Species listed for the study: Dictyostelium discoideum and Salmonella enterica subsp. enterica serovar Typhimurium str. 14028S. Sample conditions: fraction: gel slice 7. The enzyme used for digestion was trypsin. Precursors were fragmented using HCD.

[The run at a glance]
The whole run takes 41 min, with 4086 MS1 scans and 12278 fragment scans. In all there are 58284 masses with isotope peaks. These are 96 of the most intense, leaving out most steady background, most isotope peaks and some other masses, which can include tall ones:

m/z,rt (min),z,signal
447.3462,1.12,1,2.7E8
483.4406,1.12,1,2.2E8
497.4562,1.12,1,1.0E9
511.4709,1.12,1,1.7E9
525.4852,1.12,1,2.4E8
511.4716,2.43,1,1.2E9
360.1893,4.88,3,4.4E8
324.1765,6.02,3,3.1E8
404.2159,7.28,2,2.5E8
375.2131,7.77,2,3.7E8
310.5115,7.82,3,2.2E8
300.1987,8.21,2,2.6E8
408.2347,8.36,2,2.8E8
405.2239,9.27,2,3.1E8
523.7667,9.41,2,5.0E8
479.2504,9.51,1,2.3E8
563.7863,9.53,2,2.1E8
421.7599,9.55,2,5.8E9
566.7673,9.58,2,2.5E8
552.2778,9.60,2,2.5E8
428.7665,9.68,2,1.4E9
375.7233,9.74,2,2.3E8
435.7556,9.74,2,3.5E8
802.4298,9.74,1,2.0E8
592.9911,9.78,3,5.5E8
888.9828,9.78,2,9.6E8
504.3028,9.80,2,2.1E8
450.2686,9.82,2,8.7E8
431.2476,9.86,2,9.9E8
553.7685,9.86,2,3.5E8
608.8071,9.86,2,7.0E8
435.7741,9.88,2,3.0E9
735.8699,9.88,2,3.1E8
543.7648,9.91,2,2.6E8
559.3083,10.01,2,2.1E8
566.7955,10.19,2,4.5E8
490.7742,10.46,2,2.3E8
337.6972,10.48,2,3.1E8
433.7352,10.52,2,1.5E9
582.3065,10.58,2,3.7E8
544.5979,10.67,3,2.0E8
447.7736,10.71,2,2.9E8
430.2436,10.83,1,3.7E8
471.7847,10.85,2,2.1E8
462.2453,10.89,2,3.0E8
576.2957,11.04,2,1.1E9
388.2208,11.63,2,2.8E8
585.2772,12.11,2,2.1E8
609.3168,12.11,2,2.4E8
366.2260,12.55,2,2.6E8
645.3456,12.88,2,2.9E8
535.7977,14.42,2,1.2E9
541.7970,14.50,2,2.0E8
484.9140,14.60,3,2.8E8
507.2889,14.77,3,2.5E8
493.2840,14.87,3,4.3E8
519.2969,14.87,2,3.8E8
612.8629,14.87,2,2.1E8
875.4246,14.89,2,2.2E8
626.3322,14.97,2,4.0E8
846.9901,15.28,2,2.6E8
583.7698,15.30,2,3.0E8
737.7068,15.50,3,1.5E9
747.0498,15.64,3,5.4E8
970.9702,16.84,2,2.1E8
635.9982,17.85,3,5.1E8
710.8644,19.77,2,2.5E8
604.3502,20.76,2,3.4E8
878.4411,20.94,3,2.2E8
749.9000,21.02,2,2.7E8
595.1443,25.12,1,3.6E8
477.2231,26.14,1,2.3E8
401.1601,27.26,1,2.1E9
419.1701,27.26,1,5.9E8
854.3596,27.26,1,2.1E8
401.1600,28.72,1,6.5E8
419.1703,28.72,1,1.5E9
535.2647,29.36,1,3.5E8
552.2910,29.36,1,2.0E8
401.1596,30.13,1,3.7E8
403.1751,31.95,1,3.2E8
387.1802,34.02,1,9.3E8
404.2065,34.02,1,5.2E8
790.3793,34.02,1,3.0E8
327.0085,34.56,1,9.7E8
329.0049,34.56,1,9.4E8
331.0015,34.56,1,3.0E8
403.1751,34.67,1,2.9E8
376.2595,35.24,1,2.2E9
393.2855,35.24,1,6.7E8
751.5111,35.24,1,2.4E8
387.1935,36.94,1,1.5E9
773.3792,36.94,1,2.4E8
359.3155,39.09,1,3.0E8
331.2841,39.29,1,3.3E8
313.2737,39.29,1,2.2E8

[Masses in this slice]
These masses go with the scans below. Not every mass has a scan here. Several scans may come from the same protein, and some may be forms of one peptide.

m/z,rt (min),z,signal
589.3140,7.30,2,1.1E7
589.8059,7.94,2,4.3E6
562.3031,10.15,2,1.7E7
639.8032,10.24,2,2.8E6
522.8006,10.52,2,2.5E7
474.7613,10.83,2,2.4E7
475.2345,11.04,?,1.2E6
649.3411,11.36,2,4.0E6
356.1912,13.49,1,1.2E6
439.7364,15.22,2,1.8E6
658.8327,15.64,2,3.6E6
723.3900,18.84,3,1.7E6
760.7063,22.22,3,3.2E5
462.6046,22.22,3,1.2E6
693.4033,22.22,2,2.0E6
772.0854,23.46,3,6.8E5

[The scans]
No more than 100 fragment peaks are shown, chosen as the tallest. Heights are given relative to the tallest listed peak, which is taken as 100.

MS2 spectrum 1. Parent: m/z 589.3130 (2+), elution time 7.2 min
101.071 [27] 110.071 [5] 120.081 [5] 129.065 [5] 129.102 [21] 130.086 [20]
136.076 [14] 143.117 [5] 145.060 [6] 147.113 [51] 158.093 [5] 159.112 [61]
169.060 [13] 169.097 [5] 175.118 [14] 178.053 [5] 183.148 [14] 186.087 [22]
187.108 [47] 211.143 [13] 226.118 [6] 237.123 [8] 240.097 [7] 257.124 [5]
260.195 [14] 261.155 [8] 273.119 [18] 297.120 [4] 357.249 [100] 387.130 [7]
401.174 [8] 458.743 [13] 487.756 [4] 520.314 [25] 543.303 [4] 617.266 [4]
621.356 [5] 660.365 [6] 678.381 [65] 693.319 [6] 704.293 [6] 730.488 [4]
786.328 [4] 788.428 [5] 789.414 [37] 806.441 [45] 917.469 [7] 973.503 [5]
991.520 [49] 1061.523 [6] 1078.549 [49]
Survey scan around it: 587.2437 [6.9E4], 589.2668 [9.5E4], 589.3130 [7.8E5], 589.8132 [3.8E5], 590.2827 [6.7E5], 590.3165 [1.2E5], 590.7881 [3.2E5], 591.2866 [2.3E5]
Leading candidate: VSGQQGTYPIK, 99%
Protein: Protein transport protein Sec61 subunit alpha (sec61a, Q54XK2)
Matched peaks:
101.071 → immonium Q
129.102 → y1-H2O
130.086 → y1-NH3
136.076 → immonium Y
145.060 → internal SG
147.113 → y1
158.093 → internal GQ-CO
159.112 → a2
169.097 → b2-H2O
183.148 → internal PI-CO
186.087 → internal GQ
187.108 → b2
211.143 → internal PI
226.118 → b3-H2O
257.124 → internal QQ
260.195 → y2
273.119 → internal SGQ
357.249 → y3
401.174 → internal SGQQ
458.743 → y8-H2O 2+
487.756 → y9-NH3 2+
520.314 → y4
621.356 → y5
660.365 → y6-H2O
678.381 → y6
788.428 → y7-H2O
789.414 → y7-NH3
806.441 → y7
917.469 → y8-NH3
973.503 → y9-H2O
991.520 → y9
1061.523 → y10-NH3
1078.549 → y10

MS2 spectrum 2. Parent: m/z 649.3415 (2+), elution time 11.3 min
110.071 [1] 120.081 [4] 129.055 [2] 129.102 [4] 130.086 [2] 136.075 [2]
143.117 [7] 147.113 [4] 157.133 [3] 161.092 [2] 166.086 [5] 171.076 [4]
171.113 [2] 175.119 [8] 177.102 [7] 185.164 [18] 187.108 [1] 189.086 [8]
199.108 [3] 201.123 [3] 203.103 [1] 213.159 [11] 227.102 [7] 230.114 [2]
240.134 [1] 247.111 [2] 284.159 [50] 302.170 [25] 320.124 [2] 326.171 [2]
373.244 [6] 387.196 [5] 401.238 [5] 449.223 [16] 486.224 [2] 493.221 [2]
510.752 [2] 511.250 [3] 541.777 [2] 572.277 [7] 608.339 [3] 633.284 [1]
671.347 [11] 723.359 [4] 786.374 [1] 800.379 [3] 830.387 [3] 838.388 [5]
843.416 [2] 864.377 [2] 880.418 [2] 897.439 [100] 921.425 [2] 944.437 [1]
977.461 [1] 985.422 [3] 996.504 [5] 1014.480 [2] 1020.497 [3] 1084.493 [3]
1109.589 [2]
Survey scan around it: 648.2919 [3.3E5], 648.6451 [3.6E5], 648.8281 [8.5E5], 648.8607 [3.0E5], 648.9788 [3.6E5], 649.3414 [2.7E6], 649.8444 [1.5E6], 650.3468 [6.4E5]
Leading candidate: TSLVPEVGQPDR, 99%
Protein: Protein transport protein Sec61 subunit alpha (sec61a, Q54XK2)
Matched peaks:
161.092 → a2
171.076 → b2-H2O
175.119 → y1
185.164 → internal LV-CO
189.086 → b2
199.108 → internal PE-CO
201.123 → internal SL
213.159 → internal LV
227.102 → internal PE
284.159 → b3-H2O
302.170 → b3
326.171 → internal VPE
373.244 → a4
387.196 → y3
401.238 → b4
449.223 → y8 2+
511.250 → internal PEVGQ
572.277 → y5
671.347 → y6
800.379 → y7
880.418 → y8-NH3
897.439 → y8
996.504 → y9
1109.589 → y10

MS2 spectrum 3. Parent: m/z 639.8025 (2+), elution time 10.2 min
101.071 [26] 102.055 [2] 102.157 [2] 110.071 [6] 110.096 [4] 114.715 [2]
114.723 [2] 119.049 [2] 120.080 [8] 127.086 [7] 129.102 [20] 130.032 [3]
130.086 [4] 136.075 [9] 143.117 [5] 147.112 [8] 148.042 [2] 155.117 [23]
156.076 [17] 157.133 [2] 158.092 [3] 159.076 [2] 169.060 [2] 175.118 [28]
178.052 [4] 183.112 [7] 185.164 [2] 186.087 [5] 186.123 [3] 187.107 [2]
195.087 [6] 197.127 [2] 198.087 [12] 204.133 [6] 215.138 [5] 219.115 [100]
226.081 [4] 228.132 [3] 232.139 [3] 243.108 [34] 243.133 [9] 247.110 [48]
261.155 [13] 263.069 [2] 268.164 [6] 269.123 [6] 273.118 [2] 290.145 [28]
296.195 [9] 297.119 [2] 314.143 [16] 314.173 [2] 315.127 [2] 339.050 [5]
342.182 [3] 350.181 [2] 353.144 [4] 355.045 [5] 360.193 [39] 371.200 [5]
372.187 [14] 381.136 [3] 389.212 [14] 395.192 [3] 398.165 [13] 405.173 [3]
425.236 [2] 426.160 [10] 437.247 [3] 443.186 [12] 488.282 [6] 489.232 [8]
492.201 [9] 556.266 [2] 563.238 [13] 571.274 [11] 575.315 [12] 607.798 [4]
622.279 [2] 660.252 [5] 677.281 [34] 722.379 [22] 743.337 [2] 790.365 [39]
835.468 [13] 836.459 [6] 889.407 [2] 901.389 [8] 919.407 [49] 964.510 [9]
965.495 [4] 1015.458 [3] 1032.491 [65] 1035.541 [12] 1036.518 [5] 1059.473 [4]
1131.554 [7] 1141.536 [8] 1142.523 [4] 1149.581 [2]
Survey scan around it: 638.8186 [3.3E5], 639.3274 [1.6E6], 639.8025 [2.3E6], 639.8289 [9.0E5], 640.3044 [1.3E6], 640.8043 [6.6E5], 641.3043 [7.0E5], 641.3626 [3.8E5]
Leading candidate: M(ox)VLELNASDDR, 99%
Protein: Probable replication factor C subunit 5 (rfc5, Q54ST4)
Matched peaks:
102.055 → immonium E
158.092 → y1-NH3
159.076 → internal AS
175.118 → y1
183.112 → b2-CH4SO
186.087 → internal NA
215.138 → internal LE-CO
219.115 → a2
228.132 → internal LN
243.133 → internal LE
247.110 → b2
273.118 → y2-NH3
290.145 → y2
296.195 → b3-CH4SO
342.182 → b3-H2O
360.193 → b3
405.173 → y3
425.236 → b4-CH4SO
489.232 → b4
492.201 → y4
563.238 → y5
607.798 → precursor-CH4SO 2+
660.252 → y6-NH3
677.281 → y6
790.365 → y7
901.389 → y8-H2O
919.407 → y8
1015.458 → y9-NH3
1032.491 → y9
1131.554 → y10

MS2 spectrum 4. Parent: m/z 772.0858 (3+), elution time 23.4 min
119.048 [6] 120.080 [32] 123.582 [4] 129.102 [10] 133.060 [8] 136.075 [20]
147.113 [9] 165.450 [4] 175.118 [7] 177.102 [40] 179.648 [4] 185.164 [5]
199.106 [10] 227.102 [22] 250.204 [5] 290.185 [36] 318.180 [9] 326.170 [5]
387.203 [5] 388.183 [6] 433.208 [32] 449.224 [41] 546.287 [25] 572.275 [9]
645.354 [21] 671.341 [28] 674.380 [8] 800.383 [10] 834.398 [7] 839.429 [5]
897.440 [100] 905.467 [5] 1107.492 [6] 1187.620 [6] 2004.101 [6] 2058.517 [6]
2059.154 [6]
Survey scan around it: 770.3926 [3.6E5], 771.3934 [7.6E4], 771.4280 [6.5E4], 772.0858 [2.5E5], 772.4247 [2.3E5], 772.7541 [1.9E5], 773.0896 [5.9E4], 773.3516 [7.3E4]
Relative to scan 2, the neutral mass is about 1016.57 Da heavier. Recurring here: that scan's y1, y3, y5, y6, y7, y8 and y8 2+.
Leading candidate: (cam)-FLDIVKPFTSLVPEVGQPDR, 75% / none of these, 25%
Protein: Protein transport protein Sec61 subunit alpha (sec61a, Q54XK2), if the peptide is right
Matched peaks:
120.080 → immonium F
175.118 → y1
177.102 → a1
199.106 → internal PE-CO
227.102 → internal PE
290.185 → a2
318.180 → b2
326.170 → internal VPE
387.203 → y3
433.208 → b3
449.224 → y8 2+
546.287 → b4
572.275 → y5
645.354 → b5
671.341 → y6
800.383 → y7
897.440 → y8

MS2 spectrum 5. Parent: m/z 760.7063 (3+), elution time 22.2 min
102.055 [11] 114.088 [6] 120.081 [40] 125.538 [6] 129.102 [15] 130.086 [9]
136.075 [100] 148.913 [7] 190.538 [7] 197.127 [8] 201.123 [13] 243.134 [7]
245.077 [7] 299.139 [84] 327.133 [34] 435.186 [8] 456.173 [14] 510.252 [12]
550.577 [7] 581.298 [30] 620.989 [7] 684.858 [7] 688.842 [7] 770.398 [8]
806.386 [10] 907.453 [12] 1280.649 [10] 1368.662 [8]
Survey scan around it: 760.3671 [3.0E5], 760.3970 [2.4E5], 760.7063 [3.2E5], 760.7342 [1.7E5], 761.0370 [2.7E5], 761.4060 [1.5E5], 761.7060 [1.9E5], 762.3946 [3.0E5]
Leading candidate: YYELVDESPYIHFLSEFK via the M+1 peak, 90%
Protein: Coronin-A (corA, P27133)
Matched peaks:
102.055 → immonium E
120.081 → immonium F
129.102 → y1-H2O
130.086 → y1-NH3
136.075 → immonium Y
201.123 → internal LS
243.134 → internal EL
299.139 → a2
327.133 → b2
456.173 → b3
510.252 → y4
770.398 → y6
806.386 → y13 2+
907.453 → y7
1280.649 → y10

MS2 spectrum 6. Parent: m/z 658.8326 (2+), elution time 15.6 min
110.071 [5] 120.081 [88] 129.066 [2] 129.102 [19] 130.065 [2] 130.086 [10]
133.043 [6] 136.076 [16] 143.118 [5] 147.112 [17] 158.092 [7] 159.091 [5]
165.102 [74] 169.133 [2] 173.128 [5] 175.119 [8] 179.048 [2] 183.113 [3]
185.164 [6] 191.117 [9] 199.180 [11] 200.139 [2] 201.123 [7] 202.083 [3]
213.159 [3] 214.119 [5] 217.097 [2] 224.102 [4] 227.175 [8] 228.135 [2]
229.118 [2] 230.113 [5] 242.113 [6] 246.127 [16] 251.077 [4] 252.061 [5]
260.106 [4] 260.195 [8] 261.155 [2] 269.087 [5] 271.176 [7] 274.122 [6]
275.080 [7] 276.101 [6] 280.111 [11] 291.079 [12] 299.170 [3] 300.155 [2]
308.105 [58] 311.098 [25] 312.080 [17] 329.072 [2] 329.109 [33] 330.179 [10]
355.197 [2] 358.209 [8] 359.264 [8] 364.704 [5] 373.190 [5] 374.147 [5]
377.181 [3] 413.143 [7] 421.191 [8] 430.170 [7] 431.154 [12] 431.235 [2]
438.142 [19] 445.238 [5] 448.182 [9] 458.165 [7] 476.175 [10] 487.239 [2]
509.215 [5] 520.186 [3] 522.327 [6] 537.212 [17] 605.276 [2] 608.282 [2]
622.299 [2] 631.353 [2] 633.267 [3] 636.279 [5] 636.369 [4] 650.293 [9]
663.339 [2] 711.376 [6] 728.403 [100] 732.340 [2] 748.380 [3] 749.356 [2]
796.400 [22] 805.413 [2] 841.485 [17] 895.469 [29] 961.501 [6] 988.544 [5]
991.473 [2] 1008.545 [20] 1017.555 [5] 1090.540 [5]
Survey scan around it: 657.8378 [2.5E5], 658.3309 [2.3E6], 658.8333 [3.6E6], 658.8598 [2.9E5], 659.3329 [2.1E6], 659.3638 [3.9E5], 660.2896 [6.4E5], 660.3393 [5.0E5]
Leading candidate: FC(cam)IVC(cam)NYVIK via the M+1 peak, 99%
Protein: Probable replication factor C subunit 5 (rfc5, Q54ST4)
Matched peaks:
120.081 → immonium F
129.102 → y1-H2O
130.086 → y1-NH3
133.043 → immonium C(cam)
136.076 → immonium Y
147.112 → y1
260.195 → y2
280.111 → a2
308.105 → b2
359.264 → y3
373.190 → internal C(cam)IV
374.147 → internal VC(cam)N
377.181 → internal NYV
421.191 → b3
438.142 → internal C(cam)NY
522.327 → y4
537.212 → internal VC(cam)NY
636.369 → y5
796.400 → y6
895.469 → y7
1008.545 → y8

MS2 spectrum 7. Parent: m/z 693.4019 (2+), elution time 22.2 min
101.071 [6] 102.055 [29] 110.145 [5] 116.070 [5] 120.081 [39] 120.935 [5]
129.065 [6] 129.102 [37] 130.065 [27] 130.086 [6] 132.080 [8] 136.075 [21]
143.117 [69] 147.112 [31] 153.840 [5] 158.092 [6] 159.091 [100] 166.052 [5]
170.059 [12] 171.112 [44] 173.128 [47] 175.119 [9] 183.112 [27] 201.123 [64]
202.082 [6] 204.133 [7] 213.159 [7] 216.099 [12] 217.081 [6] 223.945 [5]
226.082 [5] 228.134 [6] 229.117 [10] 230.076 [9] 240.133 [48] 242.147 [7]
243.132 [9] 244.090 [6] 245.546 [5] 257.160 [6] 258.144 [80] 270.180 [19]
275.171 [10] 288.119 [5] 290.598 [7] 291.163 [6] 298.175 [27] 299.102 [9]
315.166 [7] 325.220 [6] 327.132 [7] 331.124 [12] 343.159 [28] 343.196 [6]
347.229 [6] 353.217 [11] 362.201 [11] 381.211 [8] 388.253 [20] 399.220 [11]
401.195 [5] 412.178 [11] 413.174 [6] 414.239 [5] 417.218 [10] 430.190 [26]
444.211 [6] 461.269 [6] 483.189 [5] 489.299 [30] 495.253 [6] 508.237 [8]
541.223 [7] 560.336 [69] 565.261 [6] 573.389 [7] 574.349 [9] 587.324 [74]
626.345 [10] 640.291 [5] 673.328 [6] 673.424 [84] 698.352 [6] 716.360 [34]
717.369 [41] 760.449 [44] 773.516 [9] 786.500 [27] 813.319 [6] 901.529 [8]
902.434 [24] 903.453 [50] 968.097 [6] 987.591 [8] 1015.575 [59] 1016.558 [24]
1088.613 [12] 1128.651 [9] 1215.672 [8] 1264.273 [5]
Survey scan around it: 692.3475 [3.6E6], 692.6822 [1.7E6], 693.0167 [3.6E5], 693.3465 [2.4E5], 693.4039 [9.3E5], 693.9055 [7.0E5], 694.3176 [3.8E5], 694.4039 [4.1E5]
Leading candidate: GLSLNDIIATLQK, 99%
Protein: Probable replication factor C subunit 5 (rfc5, Q54ST4)
Matched peaks:
101.071 → immonium Q
129.102 → y1-H2O
130.086 → y1-NH3
143.117 → a2
147.112 → y1
171.112 → b2
240.133 → b3-H2O
257.160 → y2-H2O
258.144 → b3
275.171 → y2
315.166 → internal SLN
343.159 → internal LND
343.196 → internal TLQ
353.217 → b4-H2O
388.253 → y3
430.190 → internal SLND
489.299 → y4
560.336 → y5
673.424 → y6
786.500 → y7
901.529 → y8
1015.575 → y9
1128.651 → y10
1215.672 → y11

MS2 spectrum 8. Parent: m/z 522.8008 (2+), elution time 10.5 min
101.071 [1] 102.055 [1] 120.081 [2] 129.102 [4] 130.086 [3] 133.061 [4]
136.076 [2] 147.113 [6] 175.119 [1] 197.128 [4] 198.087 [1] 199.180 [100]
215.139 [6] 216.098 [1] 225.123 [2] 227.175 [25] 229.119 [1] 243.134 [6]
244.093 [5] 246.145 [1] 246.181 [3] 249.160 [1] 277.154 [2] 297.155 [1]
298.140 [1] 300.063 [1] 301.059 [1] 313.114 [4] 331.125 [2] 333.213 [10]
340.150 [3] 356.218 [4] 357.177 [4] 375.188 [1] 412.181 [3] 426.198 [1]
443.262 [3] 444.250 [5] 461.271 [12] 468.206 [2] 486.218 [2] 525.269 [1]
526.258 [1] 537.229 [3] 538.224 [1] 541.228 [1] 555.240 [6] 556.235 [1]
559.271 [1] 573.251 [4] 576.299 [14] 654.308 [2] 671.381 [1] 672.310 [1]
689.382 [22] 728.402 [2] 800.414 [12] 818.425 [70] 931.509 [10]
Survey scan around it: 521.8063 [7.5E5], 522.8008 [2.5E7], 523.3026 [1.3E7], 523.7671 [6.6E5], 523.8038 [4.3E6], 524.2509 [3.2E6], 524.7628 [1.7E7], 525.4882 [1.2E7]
Leading candidate: LIEIDQSVK, 99%
Protein: Protein transport protein Sec61 subunit alpha (sec61a, Q54XK2)
Matched peaks:
101.071 → immonium Q
102.055 → immonium E
129.102 → y1-H2O
130.086 → y1-NH3
147.113 → y1
198.087 → internal QS-H2O
199.180 → a2
215.139 → internal IE-CO
216.098 → internal QS
225.123 → internal IE-H2O
227.175 → b2
229.119 → internal ID
243.134 → internal IE
244.093 → internal DQ
246.181 → y2
313.114 → internal DQS-H2O
331.125 → internal DQS
333.213 → y3
356.218 → b3
357.177 → internal IDQ
443.262 → y4-H2O
461.271 → y4
486.218 → internal EIDQ
559.271 → y5-NH3
576.299 → y5
689.382 → y6
800.414 → y7-H2O
818.425 → y7
931.509 → y8

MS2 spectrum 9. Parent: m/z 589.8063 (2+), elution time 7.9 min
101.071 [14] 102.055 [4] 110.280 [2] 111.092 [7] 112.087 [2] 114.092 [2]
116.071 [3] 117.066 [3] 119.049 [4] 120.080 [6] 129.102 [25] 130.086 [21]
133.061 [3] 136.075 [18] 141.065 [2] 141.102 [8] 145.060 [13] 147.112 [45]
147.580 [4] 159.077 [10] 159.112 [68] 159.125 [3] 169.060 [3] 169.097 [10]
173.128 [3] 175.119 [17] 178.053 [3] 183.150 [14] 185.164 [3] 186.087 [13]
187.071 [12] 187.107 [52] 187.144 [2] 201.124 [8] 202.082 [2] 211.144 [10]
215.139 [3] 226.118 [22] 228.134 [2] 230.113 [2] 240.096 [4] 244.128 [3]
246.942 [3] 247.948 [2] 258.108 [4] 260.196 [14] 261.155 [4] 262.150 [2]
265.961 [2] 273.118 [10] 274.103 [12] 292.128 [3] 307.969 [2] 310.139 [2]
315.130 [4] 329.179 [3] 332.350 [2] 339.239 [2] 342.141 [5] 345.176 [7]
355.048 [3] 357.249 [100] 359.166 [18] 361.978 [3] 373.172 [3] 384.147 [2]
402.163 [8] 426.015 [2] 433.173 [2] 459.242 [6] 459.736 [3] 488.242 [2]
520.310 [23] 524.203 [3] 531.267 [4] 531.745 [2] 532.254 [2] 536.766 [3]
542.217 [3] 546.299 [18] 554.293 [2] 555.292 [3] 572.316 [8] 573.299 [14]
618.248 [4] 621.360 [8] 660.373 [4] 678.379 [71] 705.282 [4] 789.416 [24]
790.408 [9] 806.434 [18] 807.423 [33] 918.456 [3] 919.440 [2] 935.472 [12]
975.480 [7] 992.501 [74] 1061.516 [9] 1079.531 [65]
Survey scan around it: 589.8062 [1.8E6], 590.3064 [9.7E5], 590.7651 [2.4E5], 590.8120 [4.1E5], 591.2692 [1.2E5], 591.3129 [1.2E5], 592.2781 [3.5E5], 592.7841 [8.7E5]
Compared with scan 1, this peptide measures about 0.99 Da heavier. The peaks in common include that scan's b2, y1, y2, y3, y4, y5, y6 and y7. Shifted by that mass: that scan's y9 to 992.501, y10 to 1079.531.
Leading candidate: VSGQ(deam)QGTYPIK, 75% / VSGQQ(deam)GTYPIK, 25%
Protein: Protein transport protein Sec61 subunit alpha (sec61a, Q54XK2)
Matched peaks (first sequence):
101.071 → immonium Q
117.066 → internal SG-CO
129.102 → y1-H2O
130.086 → y1-NH3
136.075 → immonium Y
141.065 → internal GT-H2O
145.060 → internal SG
147.112 → y1
159.077 → internal GT
159.112 → a2
169.097 → b2-H2O
183.150 → internal PI-CO
186.087 → internal QG
187.071 → internal GQ(deam)
187.107 → b2
211.144 → internal PI
226.118 → b3-H2O
230.113 → internal Q(deam)Q-CO
244.128 → b3
258.108 → internal Q(deam)Q
260.196 → y2
274.103 → internal SGQ(deam)
315.130 → internal GQ(deam)Q
339.239 → y3-H2O
345.176 → a4
357.249 → y3
373.172 → b4
402.163 → internal SGQ(deam)Q
459.242 → y8-H2O 2+
488.242 → y9-NH3 2+
520.310 → y4
531.267 → y10-H2O 2+
621.360 → y5
660.373 → y6-H2O
678.379 → y6
789.416 → y7-NH3
806.434 → y7
918.456 → y8-NH3
935.472 → y8
975.480 → y9-NH3
992.501 → y9
1061.516 → y10-H2O
1079.531 → y10

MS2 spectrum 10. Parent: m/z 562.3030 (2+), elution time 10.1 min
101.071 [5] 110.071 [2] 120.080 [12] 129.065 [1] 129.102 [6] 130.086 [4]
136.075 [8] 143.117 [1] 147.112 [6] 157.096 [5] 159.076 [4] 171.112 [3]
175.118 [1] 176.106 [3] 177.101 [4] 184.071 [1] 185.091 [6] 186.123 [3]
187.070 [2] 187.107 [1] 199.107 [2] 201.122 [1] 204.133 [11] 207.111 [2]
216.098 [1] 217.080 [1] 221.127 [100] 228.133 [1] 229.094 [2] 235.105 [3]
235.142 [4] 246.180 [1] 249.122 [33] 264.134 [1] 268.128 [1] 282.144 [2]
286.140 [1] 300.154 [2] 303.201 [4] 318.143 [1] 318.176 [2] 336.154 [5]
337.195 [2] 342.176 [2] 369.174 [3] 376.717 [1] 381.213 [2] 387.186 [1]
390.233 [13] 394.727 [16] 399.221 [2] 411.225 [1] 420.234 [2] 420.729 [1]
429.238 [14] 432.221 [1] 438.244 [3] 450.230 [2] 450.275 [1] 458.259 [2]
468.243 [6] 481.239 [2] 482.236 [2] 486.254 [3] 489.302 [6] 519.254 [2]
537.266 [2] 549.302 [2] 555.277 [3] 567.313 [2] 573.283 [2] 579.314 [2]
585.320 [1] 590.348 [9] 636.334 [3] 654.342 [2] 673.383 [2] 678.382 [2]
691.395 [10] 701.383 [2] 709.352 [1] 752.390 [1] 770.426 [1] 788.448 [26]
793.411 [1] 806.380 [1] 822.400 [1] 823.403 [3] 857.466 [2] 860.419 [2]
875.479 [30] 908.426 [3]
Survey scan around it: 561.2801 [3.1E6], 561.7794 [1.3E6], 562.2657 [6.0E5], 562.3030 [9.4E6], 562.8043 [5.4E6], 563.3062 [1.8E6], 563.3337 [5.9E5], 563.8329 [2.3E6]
Leading candidate: TFSPTTVSVGK, 99%
Protein: Protein transport protein Sec61 subunit alpha (sec61a, Q54XK2)
Matched peaks:
120.080 → immonium F
129.102 → y1-H2O
130.086 → y1-NH3
147.112 → y1
157.096 → internal VG
171.112 → internal PT-CO
185.091 → internal SP
186.123 → y2-H2O
187.107 → y2-NH3
199.107 → internal PT
201.122 → internal TV
204.133 → y2
207.111 → internal FS-CO
221.127 → a2
235.105 → internal FS
249.122 → b2
268.128 → internal SPT-H2O
282.144 → internal PTT-H2O
286.140 → internal SPT
300.154 → internal PTT
303.201 → y3
318.143 → b3-H2O
336.154 → b3
337.195 → y7-H2O 2+
387.186 → internal SPTT
390.233 → y4
394.727 → y8 2+
399.221 → internal PTTV
429.238 → y9-H2O 2+
438.244 → y9 2+
486.254 → internal PTTVS
489.302 → y5
585.320 → internal PTTVSV
590.348 → y6
673.383 → y7-H2O
691.395 → y7
788.448 → y8
857.466 → y9-H2O
875.479 → y9

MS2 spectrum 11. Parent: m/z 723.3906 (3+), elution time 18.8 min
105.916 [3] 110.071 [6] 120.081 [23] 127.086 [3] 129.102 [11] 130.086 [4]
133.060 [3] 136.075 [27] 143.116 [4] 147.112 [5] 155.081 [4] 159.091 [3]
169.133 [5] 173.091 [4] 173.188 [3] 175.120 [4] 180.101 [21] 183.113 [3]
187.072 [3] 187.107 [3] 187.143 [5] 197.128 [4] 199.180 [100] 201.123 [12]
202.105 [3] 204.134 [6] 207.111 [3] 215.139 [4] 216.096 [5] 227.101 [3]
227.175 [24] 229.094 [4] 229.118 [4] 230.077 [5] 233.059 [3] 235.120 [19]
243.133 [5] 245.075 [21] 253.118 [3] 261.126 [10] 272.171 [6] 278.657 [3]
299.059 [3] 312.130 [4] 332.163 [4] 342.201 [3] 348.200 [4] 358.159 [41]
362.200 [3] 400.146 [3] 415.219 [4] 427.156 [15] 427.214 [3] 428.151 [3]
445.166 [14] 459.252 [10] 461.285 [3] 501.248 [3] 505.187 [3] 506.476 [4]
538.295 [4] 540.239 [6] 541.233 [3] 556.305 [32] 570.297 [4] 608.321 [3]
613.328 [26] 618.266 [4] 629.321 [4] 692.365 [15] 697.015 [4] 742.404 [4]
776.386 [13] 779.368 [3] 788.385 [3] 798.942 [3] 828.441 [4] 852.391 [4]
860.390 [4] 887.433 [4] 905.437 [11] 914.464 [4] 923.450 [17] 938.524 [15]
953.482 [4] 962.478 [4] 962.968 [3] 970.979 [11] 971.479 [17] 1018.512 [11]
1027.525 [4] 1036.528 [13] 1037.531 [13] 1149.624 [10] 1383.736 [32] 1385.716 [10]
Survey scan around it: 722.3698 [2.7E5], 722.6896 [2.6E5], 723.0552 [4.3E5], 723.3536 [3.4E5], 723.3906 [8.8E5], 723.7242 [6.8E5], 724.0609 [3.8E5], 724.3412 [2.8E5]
Leading candidate: LIDNNTLPHLLFYGPPGTGK via the M+1 peak, 99%
Protein: Probable replication factor C subunit 5 (rfc5, Q54ST4)
Matched peaks:
110.071 → immonium H
120.081 → immonium F
127.086 → internal GP-CO
129.102 → y1-H2O
130.086 → y1-NH3
136.075 → immonium Y
147.112 → y1
155.081 → internal GP
173.091 → y4-NH3 2+
187.107 → y2-NH3
187.143 → internal TL-CO
197.128 → internal TL-H2O
199.180 → a2
201.123 → internal ID-CO
204.134 → y2
215.139 → internal TL
216.096 → internal NT
227.175 → b2
229.118 → internal ID
230.077 → internal DN
278.657 → y6 2+
342.201 → b3
348.200 → internal LPH
362.200 → y4
445.166 → internal DNNT
459.252 → y5
461.285 → internal LPHL
501.248 → b9-NH3 2+
538.295 → y6-H2O
556.305 → y6
570.297 → b5
613.328 → y7
692.365 → y13 2+
776.386 → y8
905.437 → y9-H2O
923.450 → y9
962.478 → y18-NH3 2+
970.979 → y18 2+
971.479 → y18 2+ 13C
1018.512 → b9
1027.525 → y19 2+
1036.528 → y10
1037.531 → y10 13C
1149.624 → y11
1383.736 → y13

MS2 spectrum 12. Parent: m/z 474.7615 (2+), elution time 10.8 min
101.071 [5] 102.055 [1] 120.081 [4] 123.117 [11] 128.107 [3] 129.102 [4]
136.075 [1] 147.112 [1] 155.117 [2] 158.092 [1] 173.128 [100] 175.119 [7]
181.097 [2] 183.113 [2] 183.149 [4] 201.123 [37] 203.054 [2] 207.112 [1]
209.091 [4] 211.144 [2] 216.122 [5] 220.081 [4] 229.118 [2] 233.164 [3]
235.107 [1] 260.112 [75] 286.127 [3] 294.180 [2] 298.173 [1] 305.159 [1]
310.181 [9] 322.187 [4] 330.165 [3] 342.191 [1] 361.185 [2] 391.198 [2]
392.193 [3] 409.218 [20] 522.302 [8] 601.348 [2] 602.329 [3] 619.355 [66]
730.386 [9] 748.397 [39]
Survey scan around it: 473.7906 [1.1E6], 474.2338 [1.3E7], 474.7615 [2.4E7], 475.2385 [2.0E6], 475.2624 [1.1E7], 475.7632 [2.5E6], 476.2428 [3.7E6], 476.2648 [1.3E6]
Leading candidate: TVEPISFR, 99%
Protein: Coronin-A (corA, P27133)
Matched peaks:
102.055 → immonium E
120.081 → immonium F
158.092 → y1-NH3
173.128 → a2
175.119 → y1
183.113 → b2-H2O
183.149 → internal PI-CO
201.123 → b2
207.112 → internal SF-CO
211.144 → internal PI
229.118 → internal VE
235.107 → internal SF
298.173 → internal PIS
305.159 → y2-NH3
310.181 → y5 2+
322.187 → y2
330.165 → b3
392.193 → y3-NH3
409.218 → y3
522.302 → y4
601.348 → y5-H2O
602.329 → y5-NH3
619.355 → y5
730.386 → y6-H2O
748.397 → y6

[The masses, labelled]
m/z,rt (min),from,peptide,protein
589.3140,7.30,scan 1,VSGQQGTYPIK,sec61a
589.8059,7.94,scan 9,VSGQ(deam)QGTYPIK (site uncertain),sec61a
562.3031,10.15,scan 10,TFSPTTVSVGK,sec61a
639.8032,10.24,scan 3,M(ox)VLELNASDDR,rfc5
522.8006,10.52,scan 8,LIEIDQSVK,sec61a
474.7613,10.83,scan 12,TVEPISFR,corA
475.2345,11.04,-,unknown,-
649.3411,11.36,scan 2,TSLVPEVGQPDR,sec61a
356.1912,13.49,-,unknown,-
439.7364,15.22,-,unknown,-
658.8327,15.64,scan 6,FC(cam)IVC(cam)NYVIK via the M+1 peak,rfc5
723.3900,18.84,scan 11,LIDNNTLPHLLFYGPPGTGK via the M+1 peak,rfc5
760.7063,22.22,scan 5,YYELVDESPYIHFLSEFK via the M+1 peak,corA
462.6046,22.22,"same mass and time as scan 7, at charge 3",GLSLNDIIATLQK,rfc5
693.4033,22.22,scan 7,GLSLNDIIATLQK,rfc5
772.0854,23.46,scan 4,(cam)-FLDIVKPFTSLVPEVGQPDR (uncertain),"sec61a, if the peptide is right"

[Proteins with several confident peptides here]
- Scans 1, 2, 8, 9 and 10: 4 peptides of Protein transport protein Sec61 subunit alpha (sec61a, Q54XK2). These scans cover residues 13-24, 99-107, 196-206 and 273-283 of its 475 residues. Scan 4 may belong here too.
- Scans 3, 6, 7 and 11: 4 peptides of Probable replication factor C subunit 5 (rfc5, Q54ST4). These scans cover residues 51-70, 89-99, 156-165 and 281-293 of its 347 residues.
- Scans 5 and 12: 2 peptides of Coronin-A (corA, P27133). These scans cover residues 288-305 and 338-345 of its 445 residues.